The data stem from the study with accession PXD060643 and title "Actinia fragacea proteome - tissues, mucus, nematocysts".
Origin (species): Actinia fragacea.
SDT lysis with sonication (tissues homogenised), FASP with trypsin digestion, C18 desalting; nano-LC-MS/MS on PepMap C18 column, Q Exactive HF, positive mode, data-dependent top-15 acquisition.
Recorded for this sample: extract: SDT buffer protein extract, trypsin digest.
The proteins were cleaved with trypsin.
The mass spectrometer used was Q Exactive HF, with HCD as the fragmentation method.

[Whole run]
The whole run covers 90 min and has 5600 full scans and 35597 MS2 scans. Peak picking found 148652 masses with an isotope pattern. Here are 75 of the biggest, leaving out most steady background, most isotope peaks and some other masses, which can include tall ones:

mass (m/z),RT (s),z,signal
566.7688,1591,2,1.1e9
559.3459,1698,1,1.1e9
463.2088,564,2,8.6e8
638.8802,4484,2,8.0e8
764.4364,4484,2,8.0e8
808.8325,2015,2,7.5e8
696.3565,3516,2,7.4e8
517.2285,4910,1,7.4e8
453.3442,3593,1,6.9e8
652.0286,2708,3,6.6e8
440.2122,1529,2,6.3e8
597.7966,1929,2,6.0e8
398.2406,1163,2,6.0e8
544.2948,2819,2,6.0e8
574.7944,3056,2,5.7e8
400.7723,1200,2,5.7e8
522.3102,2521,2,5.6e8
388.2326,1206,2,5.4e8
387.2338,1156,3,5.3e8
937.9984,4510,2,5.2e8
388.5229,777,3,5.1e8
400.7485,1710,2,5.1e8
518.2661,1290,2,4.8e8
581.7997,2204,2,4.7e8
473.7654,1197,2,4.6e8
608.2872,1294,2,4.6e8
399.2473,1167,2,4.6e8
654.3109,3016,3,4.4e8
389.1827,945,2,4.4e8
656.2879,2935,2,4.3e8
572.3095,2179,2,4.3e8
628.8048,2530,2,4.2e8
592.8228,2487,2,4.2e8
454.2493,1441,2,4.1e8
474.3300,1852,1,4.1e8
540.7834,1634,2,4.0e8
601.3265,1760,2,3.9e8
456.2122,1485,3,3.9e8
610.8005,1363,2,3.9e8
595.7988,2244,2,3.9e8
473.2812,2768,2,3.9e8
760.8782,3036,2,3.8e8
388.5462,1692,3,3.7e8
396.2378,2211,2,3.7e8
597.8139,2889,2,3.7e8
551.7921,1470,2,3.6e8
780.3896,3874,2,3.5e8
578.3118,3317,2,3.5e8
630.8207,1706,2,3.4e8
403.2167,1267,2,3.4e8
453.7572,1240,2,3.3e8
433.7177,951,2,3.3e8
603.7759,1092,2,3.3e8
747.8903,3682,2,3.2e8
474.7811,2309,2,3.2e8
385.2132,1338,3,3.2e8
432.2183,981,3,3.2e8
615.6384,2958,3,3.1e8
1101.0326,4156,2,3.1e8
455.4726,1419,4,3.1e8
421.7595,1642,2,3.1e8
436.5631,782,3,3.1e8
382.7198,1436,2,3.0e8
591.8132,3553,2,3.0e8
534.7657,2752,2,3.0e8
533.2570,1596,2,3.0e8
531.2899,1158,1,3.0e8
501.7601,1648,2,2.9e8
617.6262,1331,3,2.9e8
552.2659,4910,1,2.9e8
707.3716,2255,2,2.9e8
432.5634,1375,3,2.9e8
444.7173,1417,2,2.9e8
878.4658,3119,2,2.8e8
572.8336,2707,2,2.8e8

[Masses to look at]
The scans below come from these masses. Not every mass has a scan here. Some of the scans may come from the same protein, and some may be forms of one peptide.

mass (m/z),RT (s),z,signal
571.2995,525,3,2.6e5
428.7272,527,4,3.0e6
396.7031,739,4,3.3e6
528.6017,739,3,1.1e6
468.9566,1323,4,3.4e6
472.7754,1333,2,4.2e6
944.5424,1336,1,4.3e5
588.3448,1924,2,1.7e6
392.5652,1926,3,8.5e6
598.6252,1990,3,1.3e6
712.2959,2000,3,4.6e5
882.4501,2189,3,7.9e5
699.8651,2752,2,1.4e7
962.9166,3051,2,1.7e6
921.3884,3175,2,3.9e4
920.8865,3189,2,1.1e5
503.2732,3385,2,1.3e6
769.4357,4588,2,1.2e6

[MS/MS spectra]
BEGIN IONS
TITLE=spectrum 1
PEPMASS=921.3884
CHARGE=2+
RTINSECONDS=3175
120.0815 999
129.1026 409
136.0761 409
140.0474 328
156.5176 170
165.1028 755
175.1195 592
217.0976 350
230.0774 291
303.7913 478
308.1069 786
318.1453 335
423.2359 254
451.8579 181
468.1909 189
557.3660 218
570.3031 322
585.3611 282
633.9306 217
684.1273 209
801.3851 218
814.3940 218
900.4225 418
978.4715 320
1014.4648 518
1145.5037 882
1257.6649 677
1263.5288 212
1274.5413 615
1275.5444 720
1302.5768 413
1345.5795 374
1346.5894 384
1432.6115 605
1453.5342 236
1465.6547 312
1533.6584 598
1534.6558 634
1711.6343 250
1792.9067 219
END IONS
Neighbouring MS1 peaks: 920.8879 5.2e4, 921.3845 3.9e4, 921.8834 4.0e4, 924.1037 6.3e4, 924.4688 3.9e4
Rank 1: FC(cam)TSAEMNSQDFFTR selected as M+1
Estimated confidence: secure
Fragment matches: immonium F at 120.0815 | y_1 at 175.1195 | b_2 at 308.1069 | y_3 at 423.2359 | y_4 at 570.3031 | y_7 at 900.4225 | y_8 at 1014.4648 | y_9 at 1145.5037 | y_10 at 1274.5413 | y_10 13C at 1275.5444 | y_11 at 1345.5795 | y_11 13C at 1346.5894 | y_12 at 1432.6115 | y_13 at 1533.6584 | y_13 13C at 1534.6558

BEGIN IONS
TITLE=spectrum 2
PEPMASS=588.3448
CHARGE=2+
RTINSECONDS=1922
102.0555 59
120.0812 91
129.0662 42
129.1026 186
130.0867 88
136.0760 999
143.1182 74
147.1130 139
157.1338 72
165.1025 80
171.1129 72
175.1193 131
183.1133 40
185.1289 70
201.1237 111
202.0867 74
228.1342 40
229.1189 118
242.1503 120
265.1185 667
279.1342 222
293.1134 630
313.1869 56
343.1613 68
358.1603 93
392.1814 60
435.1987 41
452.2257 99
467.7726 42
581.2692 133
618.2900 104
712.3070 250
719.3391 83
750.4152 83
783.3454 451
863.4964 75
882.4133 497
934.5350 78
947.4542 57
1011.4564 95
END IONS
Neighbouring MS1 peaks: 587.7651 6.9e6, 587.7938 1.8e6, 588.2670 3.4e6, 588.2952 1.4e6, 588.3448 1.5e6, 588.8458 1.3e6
Rank 1: AGLALNDKFVK
Estimated confidence: probable
Fragment matches: immonium F at 120.0812 | b_2 at 129.0662 | y_1-H2O at 129.1026 | y_1-NH3 at 130.0867 | y_1 at 147.1130 | b_3 at 242.1503 | b_4 at 313.1869 | y_8++ at 467.7726 | y_6 at 750.4152 | y_7 at 863.4964 | y_8 at 934.5350

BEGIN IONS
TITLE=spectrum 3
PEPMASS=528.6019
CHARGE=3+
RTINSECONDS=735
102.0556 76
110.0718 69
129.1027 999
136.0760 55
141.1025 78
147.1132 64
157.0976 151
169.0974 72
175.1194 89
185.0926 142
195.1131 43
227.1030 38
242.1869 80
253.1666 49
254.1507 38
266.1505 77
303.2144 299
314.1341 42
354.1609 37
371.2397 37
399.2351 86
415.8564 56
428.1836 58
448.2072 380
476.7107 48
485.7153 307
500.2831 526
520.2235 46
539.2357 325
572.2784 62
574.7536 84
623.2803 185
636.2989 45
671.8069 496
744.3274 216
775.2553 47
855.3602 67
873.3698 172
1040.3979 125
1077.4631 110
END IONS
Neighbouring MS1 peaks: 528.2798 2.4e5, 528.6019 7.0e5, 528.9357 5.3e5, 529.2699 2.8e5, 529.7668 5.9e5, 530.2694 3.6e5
Rank 1: LKPPAPSGEC(cam)EDKR
Estimated confidence: secure
Fragment matches: immonium E at 102.0556 | y_1 at 175.1194 | b_2 at 242.1869 | int(PPA) at 266.1505 | y_2 at 303.2144 | y_5++ at 354.1609 | y_11+++ at 415.8564 | y_12+++ at 448.2072 | y_9++ at 539.2357 | y_10++ at 574.7536 | y_11++ at 623.2803 | y_12++ at 671.8069 | y_9 at 1077.4631

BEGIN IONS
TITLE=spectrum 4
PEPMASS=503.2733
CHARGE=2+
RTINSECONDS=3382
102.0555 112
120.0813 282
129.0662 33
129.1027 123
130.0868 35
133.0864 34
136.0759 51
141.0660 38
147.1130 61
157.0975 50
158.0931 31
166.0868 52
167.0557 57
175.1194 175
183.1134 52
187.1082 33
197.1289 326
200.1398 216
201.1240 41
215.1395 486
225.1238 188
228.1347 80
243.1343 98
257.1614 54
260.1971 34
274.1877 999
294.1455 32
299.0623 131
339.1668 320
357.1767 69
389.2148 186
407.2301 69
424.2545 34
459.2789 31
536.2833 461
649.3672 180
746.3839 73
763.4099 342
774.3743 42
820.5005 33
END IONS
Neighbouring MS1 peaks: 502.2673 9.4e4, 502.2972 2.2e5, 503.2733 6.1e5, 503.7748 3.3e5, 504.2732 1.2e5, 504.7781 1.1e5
Rank 1: ELNIFDVR
Estimated confidence: secure
Fragment matches: a_1 at 102.0555 | immonium F at 120.0813 | y_1-NH3 at 158.0931 | y_1 at 175.1194 | int(LN-CO) at 200.1398 | a_2 at 215.1395 | b_2-H2O at 225.1238 | int(LN) at 228.1347 | b_2 at 243.1343 | y_2-NH3 at 257.1614 | y_2 at 274.1877 | b_3-H2O at 339.1668 | b_3 at 357.1767 | y_3 at 389.2148 | y_4 at 536.2833 | y_5 at 649.3672 | y_6-NH3 at 746.3839 | y_6 at 763.4099

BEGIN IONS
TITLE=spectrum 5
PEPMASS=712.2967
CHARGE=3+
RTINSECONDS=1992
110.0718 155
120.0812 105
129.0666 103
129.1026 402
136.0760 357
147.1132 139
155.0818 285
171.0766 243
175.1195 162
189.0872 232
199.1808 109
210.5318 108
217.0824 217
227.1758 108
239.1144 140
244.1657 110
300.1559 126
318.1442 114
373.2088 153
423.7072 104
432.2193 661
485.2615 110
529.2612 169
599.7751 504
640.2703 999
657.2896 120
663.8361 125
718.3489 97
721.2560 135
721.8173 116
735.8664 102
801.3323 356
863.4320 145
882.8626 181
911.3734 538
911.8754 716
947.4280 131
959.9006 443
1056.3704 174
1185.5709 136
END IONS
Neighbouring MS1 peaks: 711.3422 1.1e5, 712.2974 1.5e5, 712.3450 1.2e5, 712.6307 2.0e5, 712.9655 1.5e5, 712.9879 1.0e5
Rank 1: TDPGYC(cam)QDYGDQPFC(cam)RR
Estimated confidence: secure
Fragment matches: immonium F at 120.0812 | immonium Y at 136.0760 | int(PG) at 155.0818 | y_1 at 175.1195 | a_2 at 189.0872 | b_2 at 217.0824 | int(PGY) at 318.1442 | y_6-NH3++ at 423.7072 | y_6++ at 432.2193 | y_9++ at 599.7751 | y_15+++ at 640.2703 | y_10++ at 657.2896 | y_5-NH3 at 718.3489 | y_12++ at 801.3323 | y_6 at 863.4320 | y_13++ at 882.8626 | y_14++ at 911.3734 | y_14++ 13C at 911.8754 | y_15++ at 959.9006

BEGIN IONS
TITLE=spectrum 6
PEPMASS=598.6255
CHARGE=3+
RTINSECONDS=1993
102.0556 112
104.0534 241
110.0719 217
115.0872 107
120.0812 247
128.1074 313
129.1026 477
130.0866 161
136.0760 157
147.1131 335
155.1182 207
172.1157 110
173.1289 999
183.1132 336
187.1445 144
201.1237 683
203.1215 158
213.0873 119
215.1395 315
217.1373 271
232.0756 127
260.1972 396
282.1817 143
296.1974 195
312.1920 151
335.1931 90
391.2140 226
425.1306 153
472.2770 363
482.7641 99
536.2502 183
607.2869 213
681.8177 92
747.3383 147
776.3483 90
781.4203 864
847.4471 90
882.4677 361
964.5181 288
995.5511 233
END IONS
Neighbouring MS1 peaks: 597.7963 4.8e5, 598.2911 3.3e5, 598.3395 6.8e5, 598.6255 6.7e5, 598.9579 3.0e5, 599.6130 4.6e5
Rank 1: VTVMDDGLDHTHPDLK selected as M+1
Estimated confidence: probable
Fragment matches: immonium M at 104.0534 | immonium H at 110.0719 | y_1-H2O at 129.1026 | y_1-NH3 at 130.0866 | y_1 at 147.1131 | a_2 at 173.1289 | b_2-H2O at 183.1132 | b_2 at 201.1237 | int(PD) at 213.0873 | y_2 at 260.1972 | b_3-H2O at 282.1817 | y_4 at 472.2770 | y_12++ at 681.8177 | y_13++ at 747.3383 | y_7 at 847.4471

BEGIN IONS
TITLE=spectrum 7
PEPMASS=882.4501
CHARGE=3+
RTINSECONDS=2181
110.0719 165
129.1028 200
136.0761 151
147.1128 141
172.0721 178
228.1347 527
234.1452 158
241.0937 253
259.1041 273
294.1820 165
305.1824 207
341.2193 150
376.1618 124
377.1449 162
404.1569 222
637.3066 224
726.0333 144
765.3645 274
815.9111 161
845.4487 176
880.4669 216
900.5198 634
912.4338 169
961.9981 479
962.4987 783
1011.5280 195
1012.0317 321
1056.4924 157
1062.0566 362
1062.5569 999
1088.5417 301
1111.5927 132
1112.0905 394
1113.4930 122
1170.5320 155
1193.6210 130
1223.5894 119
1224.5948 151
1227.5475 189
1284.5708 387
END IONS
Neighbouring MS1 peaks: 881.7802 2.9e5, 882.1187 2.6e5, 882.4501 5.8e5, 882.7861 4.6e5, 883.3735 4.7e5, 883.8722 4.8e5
Rank 1: LNIEPNHTTLAGHSYEHDIVVASK
Estimated confidence: probable
Fragment matches: immonium H at 110.0719 | y_1-H2O at 129.1028 | immonium Y at 136.0761 | y_1 at 147.1128 | b_2 at 228.1347 | y_2 at 234.1452 | y_3 at 305.1824 | b_3 at 341.2193 | b_15-H2O++ at 815.9111 | y_20++ at 1088.5417

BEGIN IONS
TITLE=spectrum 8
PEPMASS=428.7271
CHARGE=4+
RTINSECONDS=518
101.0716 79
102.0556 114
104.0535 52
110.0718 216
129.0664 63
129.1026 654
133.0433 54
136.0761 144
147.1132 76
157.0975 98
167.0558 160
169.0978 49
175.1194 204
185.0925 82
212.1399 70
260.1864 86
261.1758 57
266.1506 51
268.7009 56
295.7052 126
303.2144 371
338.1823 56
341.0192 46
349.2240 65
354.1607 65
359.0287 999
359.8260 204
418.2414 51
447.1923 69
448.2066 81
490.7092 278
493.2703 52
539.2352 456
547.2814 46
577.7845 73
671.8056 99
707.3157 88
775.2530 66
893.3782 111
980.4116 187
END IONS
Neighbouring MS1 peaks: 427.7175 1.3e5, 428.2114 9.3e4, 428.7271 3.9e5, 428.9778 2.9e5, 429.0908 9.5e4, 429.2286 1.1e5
Compared with scan 3, the neutral mass is about 128.10 Da heavier. Shared peaks include scan 3's y_1, y_2, y_5++, y_9++, y_12++ and y_12+++.
Rank 1: KLKPPAPSGEC(cam)EDKR
Estimated confidence: secure
Fragment matches: immonium E at 102.0556 | immonium C(cam) at 133.0433 | y_1 at 175.1194 | int(PPA) at 266.1506 | y_2 at 303.2144 | y_5++ at 354.1607 | y_9+++ at 359.8260 | y_3 at 418.2414 | y_7++ at 447.1923 | y_12+++ at 448.2066 | y_8++ at 490.7092 | y_9++ at 539.2352 | y_4 at 547.2814 | y_12++ at 671.8056 | y_5 at 707.3157 | y_7 at 893.3782 | y_8 at 980.4116

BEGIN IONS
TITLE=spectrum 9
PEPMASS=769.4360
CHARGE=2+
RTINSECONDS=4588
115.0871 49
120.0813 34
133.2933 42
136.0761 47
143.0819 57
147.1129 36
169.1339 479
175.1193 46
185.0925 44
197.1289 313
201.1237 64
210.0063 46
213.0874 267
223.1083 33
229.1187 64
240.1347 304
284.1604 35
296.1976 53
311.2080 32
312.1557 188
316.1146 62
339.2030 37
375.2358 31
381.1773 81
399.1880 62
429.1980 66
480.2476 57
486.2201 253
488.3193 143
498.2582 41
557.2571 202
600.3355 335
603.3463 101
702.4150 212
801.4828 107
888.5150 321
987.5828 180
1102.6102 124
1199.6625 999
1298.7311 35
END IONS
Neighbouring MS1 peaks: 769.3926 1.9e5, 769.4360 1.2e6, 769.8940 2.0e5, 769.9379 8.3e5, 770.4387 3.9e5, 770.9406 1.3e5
Rank 1: (carb)-VPVPDVSVVDLTVR
Estimated confidence: probable
Fragment matches: a_1 at 115.0871 | b_1 at 143.0819 | int(PV-CO) at 169.1339 | y_1 at 175.1193 | int(PD-CO) at 185.0925 | int(PV) at 197.1289 | int(TV) at 201.1237 | int(PD) at 213.0874 | int(DL) at 229.1187 | b_2 at 240.1347 | a_3 at 311.2080 | int(VPD) at 312.1557 | b_3 at 339.2030 | y_3 at 375.2358 | int(PDVS) at 399.1880 | y_4 at 488.3193 | int(PDVSV) at 498.2582 | y_11++ at 600.3355 | y_5 at 603.3463 | y_6 at 702.4150 | y_7 at 801.4828 | y_8 at 888.5150 | y_9 at 987.5828 | y_10 at 1102.6102 | y_11 at 1199.6625 | y_12 at 1298.7311

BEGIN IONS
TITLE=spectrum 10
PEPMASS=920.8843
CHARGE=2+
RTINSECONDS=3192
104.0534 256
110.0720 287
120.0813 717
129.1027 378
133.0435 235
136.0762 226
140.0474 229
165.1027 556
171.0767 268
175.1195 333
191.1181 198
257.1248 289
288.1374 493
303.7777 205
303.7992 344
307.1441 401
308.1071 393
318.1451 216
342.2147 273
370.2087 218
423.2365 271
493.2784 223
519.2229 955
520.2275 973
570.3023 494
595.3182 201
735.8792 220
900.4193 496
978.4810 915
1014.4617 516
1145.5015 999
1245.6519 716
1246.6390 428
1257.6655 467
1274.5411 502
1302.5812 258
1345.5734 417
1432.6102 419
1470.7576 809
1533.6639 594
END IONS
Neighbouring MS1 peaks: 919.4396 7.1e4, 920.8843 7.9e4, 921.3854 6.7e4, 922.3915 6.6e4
Rank 1: FC(cam)TSAEMNSQDFFTR
Estimated confidence: secure
Fragment matches: immonium M at 104.0534 | immonium F at 120.0813 | immonium C(cam) at 133.0435 | y_1 at 175.1195 | b_2 at 308.1071 | y_3 at 423.2365 | y_4 at 570.3023 | y_7 at 900.4193 | y_8 at 1014.4617 | y_9 at 1145.5015 | y_10 at 1274.5411 | y_11 at 1345.5734 | y_12 at 1432.6102 | y_13 at 1533.6639

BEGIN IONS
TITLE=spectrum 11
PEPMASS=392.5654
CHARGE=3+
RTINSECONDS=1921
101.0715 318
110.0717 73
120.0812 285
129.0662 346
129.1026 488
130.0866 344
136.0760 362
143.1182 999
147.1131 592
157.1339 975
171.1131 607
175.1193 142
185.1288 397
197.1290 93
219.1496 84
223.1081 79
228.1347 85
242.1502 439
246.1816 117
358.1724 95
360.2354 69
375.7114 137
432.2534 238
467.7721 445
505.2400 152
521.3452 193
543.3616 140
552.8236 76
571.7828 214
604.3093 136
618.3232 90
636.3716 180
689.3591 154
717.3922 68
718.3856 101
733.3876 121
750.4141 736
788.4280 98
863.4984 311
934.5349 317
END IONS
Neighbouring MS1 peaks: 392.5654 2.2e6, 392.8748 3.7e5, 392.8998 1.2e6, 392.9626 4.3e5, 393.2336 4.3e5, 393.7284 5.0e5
The same neutral mass as scan 2, in a different charge state and at about the same time. The peaks in common include that scan's b_2, b_3, y_1, y_6, y_7, y_8 and y_8++.
Rank 1: AGLALNDKFVK
Estimated confidence: secure
Fragment matches: a_2 at 101.0715 | immonium F at 120.0812 | b_2 at 129.0662 | y_1-H2O at 129.1026 | y_1-NH3 at 130.0866 | int(GL-CO) at 143.1182 | y_1 at 147.1131 | int(LA-CO) at 157.1339 | int(GL) at 171.1131 | int(LA) at 185.1288 | y_3++ at 197.1290 | int(LN) at 228.1347 | b_3 at 242.1502 | y_2 at 246.1816 | int(NDK) at 358.1724 | y_6++ at 375.7114 | y_7++ at 432.2534 | y_8++ at 467.7721 | int(NDKF) at 505.2400 | y_4 at 521.3452 | y_10++ at 552.8236 | y_5 at 636.3716 | y_6-NH3 at 733.3876 | y_6 at 750.4141 | y_7 at 863.4984 | y_8 at 934.5349

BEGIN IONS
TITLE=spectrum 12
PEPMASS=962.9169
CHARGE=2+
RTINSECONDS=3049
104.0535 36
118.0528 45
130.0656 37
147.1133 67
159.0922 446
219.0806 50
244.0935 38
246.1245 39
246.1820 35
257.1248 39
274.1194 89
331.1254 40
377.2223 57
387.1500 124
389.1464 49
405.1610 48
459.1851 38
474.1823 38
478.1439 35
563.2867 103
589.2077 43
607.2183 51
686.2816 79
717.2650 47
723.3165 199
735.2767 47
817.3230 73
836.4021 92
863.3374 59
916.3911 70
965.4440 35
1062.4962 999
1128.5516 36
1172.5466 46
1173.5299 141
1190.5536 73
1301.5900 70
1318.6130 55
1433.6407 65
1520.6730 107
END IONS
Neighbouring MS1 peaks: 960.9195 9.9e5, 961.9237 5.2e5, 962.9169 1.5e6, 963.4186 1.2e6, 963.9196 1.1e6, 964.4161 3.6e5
Rank 1: MSWSDQQPEIC(cam)GEMVK
Estimated confidence: secure
Fragment matches: immonium M at 104.0535 | y_1 at 147.1133 | immonium W at 159.0922 | b_2 at 219.0806 | int(DQ) at 244.0935 | int(SW-CO) at 246.1245 | y_2 at 246.1820 | int(QQ) at 257.1248 | int(SW) at 274.1194 | int(SDQ) at 331.1254 | y_3 at 377.2223 | b_3-H2O at 387.1500 | int(WSD) at 389.1464 | b_3 at 405.1610 | int(SDQQ) at 459.1851 | b_4-H2O at 474.1823 | int(C(cam)GEM) at 478.1439 | y_5 at 563.2867 | b_5-H2O at 589.2077 | b_5 at 607.2183 | int(PEIC(cam)GE) at 686.2816 | b_6-H2O at 717.2650 | y_6 at 723.3165 | b_6 at 735.2767 | y_7 at 836.4021 | b_7 at 863.3374 | y_8 at 965.4440 | y_9 at 1062.4962 | y_10-H2O at 1172.5466 | y_10-NH3 at 1173.5299 | y_10 at 1190.5536 | y_11-NH3 at 1301.5900 | y_11 at 1318.6130 | y_12 at 1433.6407 | y_13 at 1520.6730

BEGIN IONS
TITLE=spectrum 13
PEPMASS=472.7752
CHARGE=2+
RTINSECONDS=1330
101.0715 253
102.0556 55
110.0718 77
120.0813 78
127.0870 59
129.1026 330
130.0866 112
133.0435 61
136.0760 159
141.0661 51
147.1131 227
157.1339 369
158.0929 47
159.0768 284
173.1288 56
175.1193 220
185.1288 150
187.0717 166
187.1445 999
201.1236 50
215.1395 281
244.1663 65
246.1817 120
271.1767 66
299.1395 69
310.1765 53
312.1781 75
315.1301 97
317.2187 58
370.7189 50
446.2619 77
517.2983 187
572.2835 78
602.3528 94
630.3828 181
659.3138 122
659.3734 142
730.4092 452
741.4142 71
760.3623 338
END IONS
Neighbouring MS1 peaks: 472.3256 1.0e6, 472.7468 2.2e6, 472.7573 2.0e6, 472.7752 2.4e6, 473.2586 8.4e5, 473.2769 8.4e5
Rank 1: TLAGPSTLGK
Estimated confidence: secure
Fragment matches: y_1-H2O at 129.1026 | y_1-NH3 at 130.0866 | y_1 at 147.1131 | a_2 at 187.1445 | b_2 at 215.1395 | y_3 at 317.2187 | y_6 at 602.3528 | y_7 at 659.3734 | y_8 at 730.4092 | b_8 at 741.4142

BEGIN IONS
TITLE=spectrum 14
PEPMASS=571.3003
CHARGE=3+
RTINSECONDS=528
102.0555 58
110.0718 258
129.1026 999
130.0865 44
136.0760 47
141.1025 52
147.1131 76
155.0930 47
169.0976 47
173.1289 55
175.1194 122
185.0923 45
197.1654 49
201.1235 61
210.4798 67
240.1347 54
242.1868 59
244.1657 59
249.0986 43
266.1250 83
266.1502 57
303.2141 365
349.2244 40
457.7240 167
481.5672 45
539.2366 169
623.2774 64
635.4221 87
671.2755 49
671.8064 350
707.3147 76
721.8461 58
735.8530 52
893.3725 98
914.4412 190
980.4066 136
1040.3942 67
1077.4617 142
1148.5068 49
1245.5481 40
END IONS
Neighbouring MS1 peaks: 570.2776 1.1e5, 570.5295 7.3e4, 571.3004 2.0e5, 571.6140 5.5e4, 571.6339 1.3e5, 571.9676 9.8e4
The same neutral mass as scan 8, in a different charge state and at about the same time. The peaks in common include scan 8's y_1, y_2, y_5, y_7, y_8, y_9++ and y_12++.
Rank 1: KLKPPAPSGEC(cam)EDKR
Estimated confidence: secure
Fragment matches: immonium E at 102.0555 | y_1 at 175.1194 | b_2 at 242.1868 | int(PPA) at 266.1502 | y_2 at 303.2141 | y_9++ at 539.2366 | y_11++ at 623.2774 | b_6 at 635.4221 | y_12++ at 671.8064 | y_5 at 707.3147 | y_13++ at 735.8530 | y_7 at 893.3725 | y_8 at 980.4066 | y_9 at 1077.4617 | y_10 at 1148.5068 | y_11 at 1245.5481

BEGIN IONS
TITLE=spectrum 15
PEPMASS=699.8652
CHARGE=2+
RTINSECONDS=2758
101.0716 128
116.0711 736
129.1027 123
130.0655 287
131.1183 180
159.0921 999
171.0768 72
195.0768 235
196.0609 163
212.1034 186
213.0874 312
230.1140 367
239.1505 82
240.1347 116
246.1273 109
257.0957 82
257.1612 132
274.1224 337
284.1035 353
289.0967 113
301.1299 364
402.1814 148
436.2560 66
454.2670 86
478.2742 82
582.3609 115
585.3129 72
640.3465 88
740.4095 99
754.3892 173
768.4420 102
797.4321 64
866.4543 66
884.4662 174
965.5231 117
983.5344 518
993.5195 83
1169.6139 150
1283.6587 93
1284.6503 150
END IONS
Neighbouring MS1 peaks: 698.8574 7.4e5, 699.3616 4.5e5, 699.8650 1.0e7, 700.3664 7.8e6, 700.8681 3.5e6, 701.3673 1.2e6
Rank 1: LC(cam)QKPLGSVWNP
Estimated confidence: secure
Fragment matches: immonium Q at 101.0716 | y_1 at 116.0711 | immonium W at 159.0921 | y_2-H2O at 212.1034 | y_2-NH3 at 213.0874 | y_2 at 230.1140 | a_2 at 246.1273 | int(QK) at 257.1612 | b_2 at 274.1224 | int(C(cam)Q) at 289.0967 | int(WN) at 301.1299 | b_3 at 402.1814 | int(PLGSV) at 454.2670 | b_10++ at 585.3129 | int(PLGSVW) at 640.3465 | b_6 at 740.4095 | y_7-H2O at 754.3892 | b_7 at 797.4321 | b_8-H2O at 866.4543 | b_8 at 884.4662 | b_9-H2O at 965.5231 | b_9 at 983.5344 | b_10 at 1169.6139 | b_11 at 1283.6587

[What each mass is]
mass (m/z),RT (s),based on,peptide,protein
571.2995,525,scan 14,KLKPPAPSGEC(cam)EDKR,Uncharacterized protein LOC116297886 (A0A6P8I2N1)
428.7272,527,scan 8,KLKPPAPSGEC(cam)EDKR,Uncharacterized protein LOC116297886 (A0A6P8I2N1)
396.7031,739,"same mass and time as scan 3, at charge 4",LKPPAPSGEC(cam)EDKR,Uncharacterized protein LOC116297886 (A0A6P8I2N1)
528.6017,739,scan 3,LKPPAPSGEC(cam)EDKR,Uncharacterized protein LOC116297886 (A0A6P8I2N1)
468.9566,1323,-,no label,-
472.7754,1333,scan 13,TLAGPSTLGK,PC3-like endoprotease variant B (A0A6P8ITN1)
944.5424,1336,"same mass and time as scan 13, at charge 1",TLAGPSTLGK,PC3-like endoprotease variant B (A0A6P8ITN1)
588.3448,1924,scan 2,AGLALNDKFVK,Glyceraldehyde-3-phosphate dehydrogenase (A0A6P8I9T7)
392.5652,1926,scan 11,AGLALNDKFVK,Glyceraldehyde-3-phosphate dehydrogenase (A0A6P8I9T7)
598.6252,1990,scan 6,VTVMDDGLDHTHPDLK selected as M+1,PC3-like endoprotease variant B (A0A6P8ITN1)
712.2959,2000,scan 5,TDPGYC(cam)QDYGDQPFC(cam)RR,Uncharacterized protein LOC116297886 (A0A6P8I2N1)
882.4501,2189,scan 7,LNIEPNHTTLAGHSYEHDIVVASK,Xylose isomerase (A0A6P8HMK7)
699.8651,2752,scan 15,LC(cam)QKPLGSVWNP,Uncharacterized protein LOC116297886 (A0A6P8I2N1)
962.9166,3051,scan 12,MSWSDQQPEIC(cam)GEMVK,Uncharacterized protein LOC116297886 (A0A6P8I2N1)
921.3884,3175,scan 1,FC(cam)TSAEMNSQDFFTR selected as M+1,AP-2 complex subunit alpha (A0A6P8IMR0)
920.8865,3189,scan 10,FC(cam)TSAEMNSQDFFTR,AP-2 complex subunit alpha (A0A6P8IMR0)
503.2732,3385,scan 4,ELNIFDVR,PC3-like endoprotease variant B (A0A6P8ITN1)
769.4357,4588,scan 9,(carb)-VPVPDVSVVDLTVR,Glyceraldehyde-3-phosphate dehydrogenase (A0A6P8I9T7)

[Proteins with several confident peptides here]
- Scans 2, 9 and 11: 2 peptides of Glyceraldehyde-3-phosphate dehydrogenase (LOC116300146, A0A6P8I9T7, Actinia tenebrosa). These scans cover residues 234-247 and 299-309 of its 335 residues.
- Scans 3, 5, 8, 12, 14 and 15: 5 peptides of Uncharacterized protein LOC116297886 (LOC116297886, A0A6P8I2N1, Actinia tenebrosa). These scans cover residues 46-78, 87-101 and 133-144 of its 144 residues.
- Scans 4, 6 and 13: 3 peptides of PC3-like endoprotease variant B (LOC116304938, A0A6P8ITN1, Actinia tenebrosa). These scans cover residues 176-191, 287-296 and 669-676 of its 695 residues.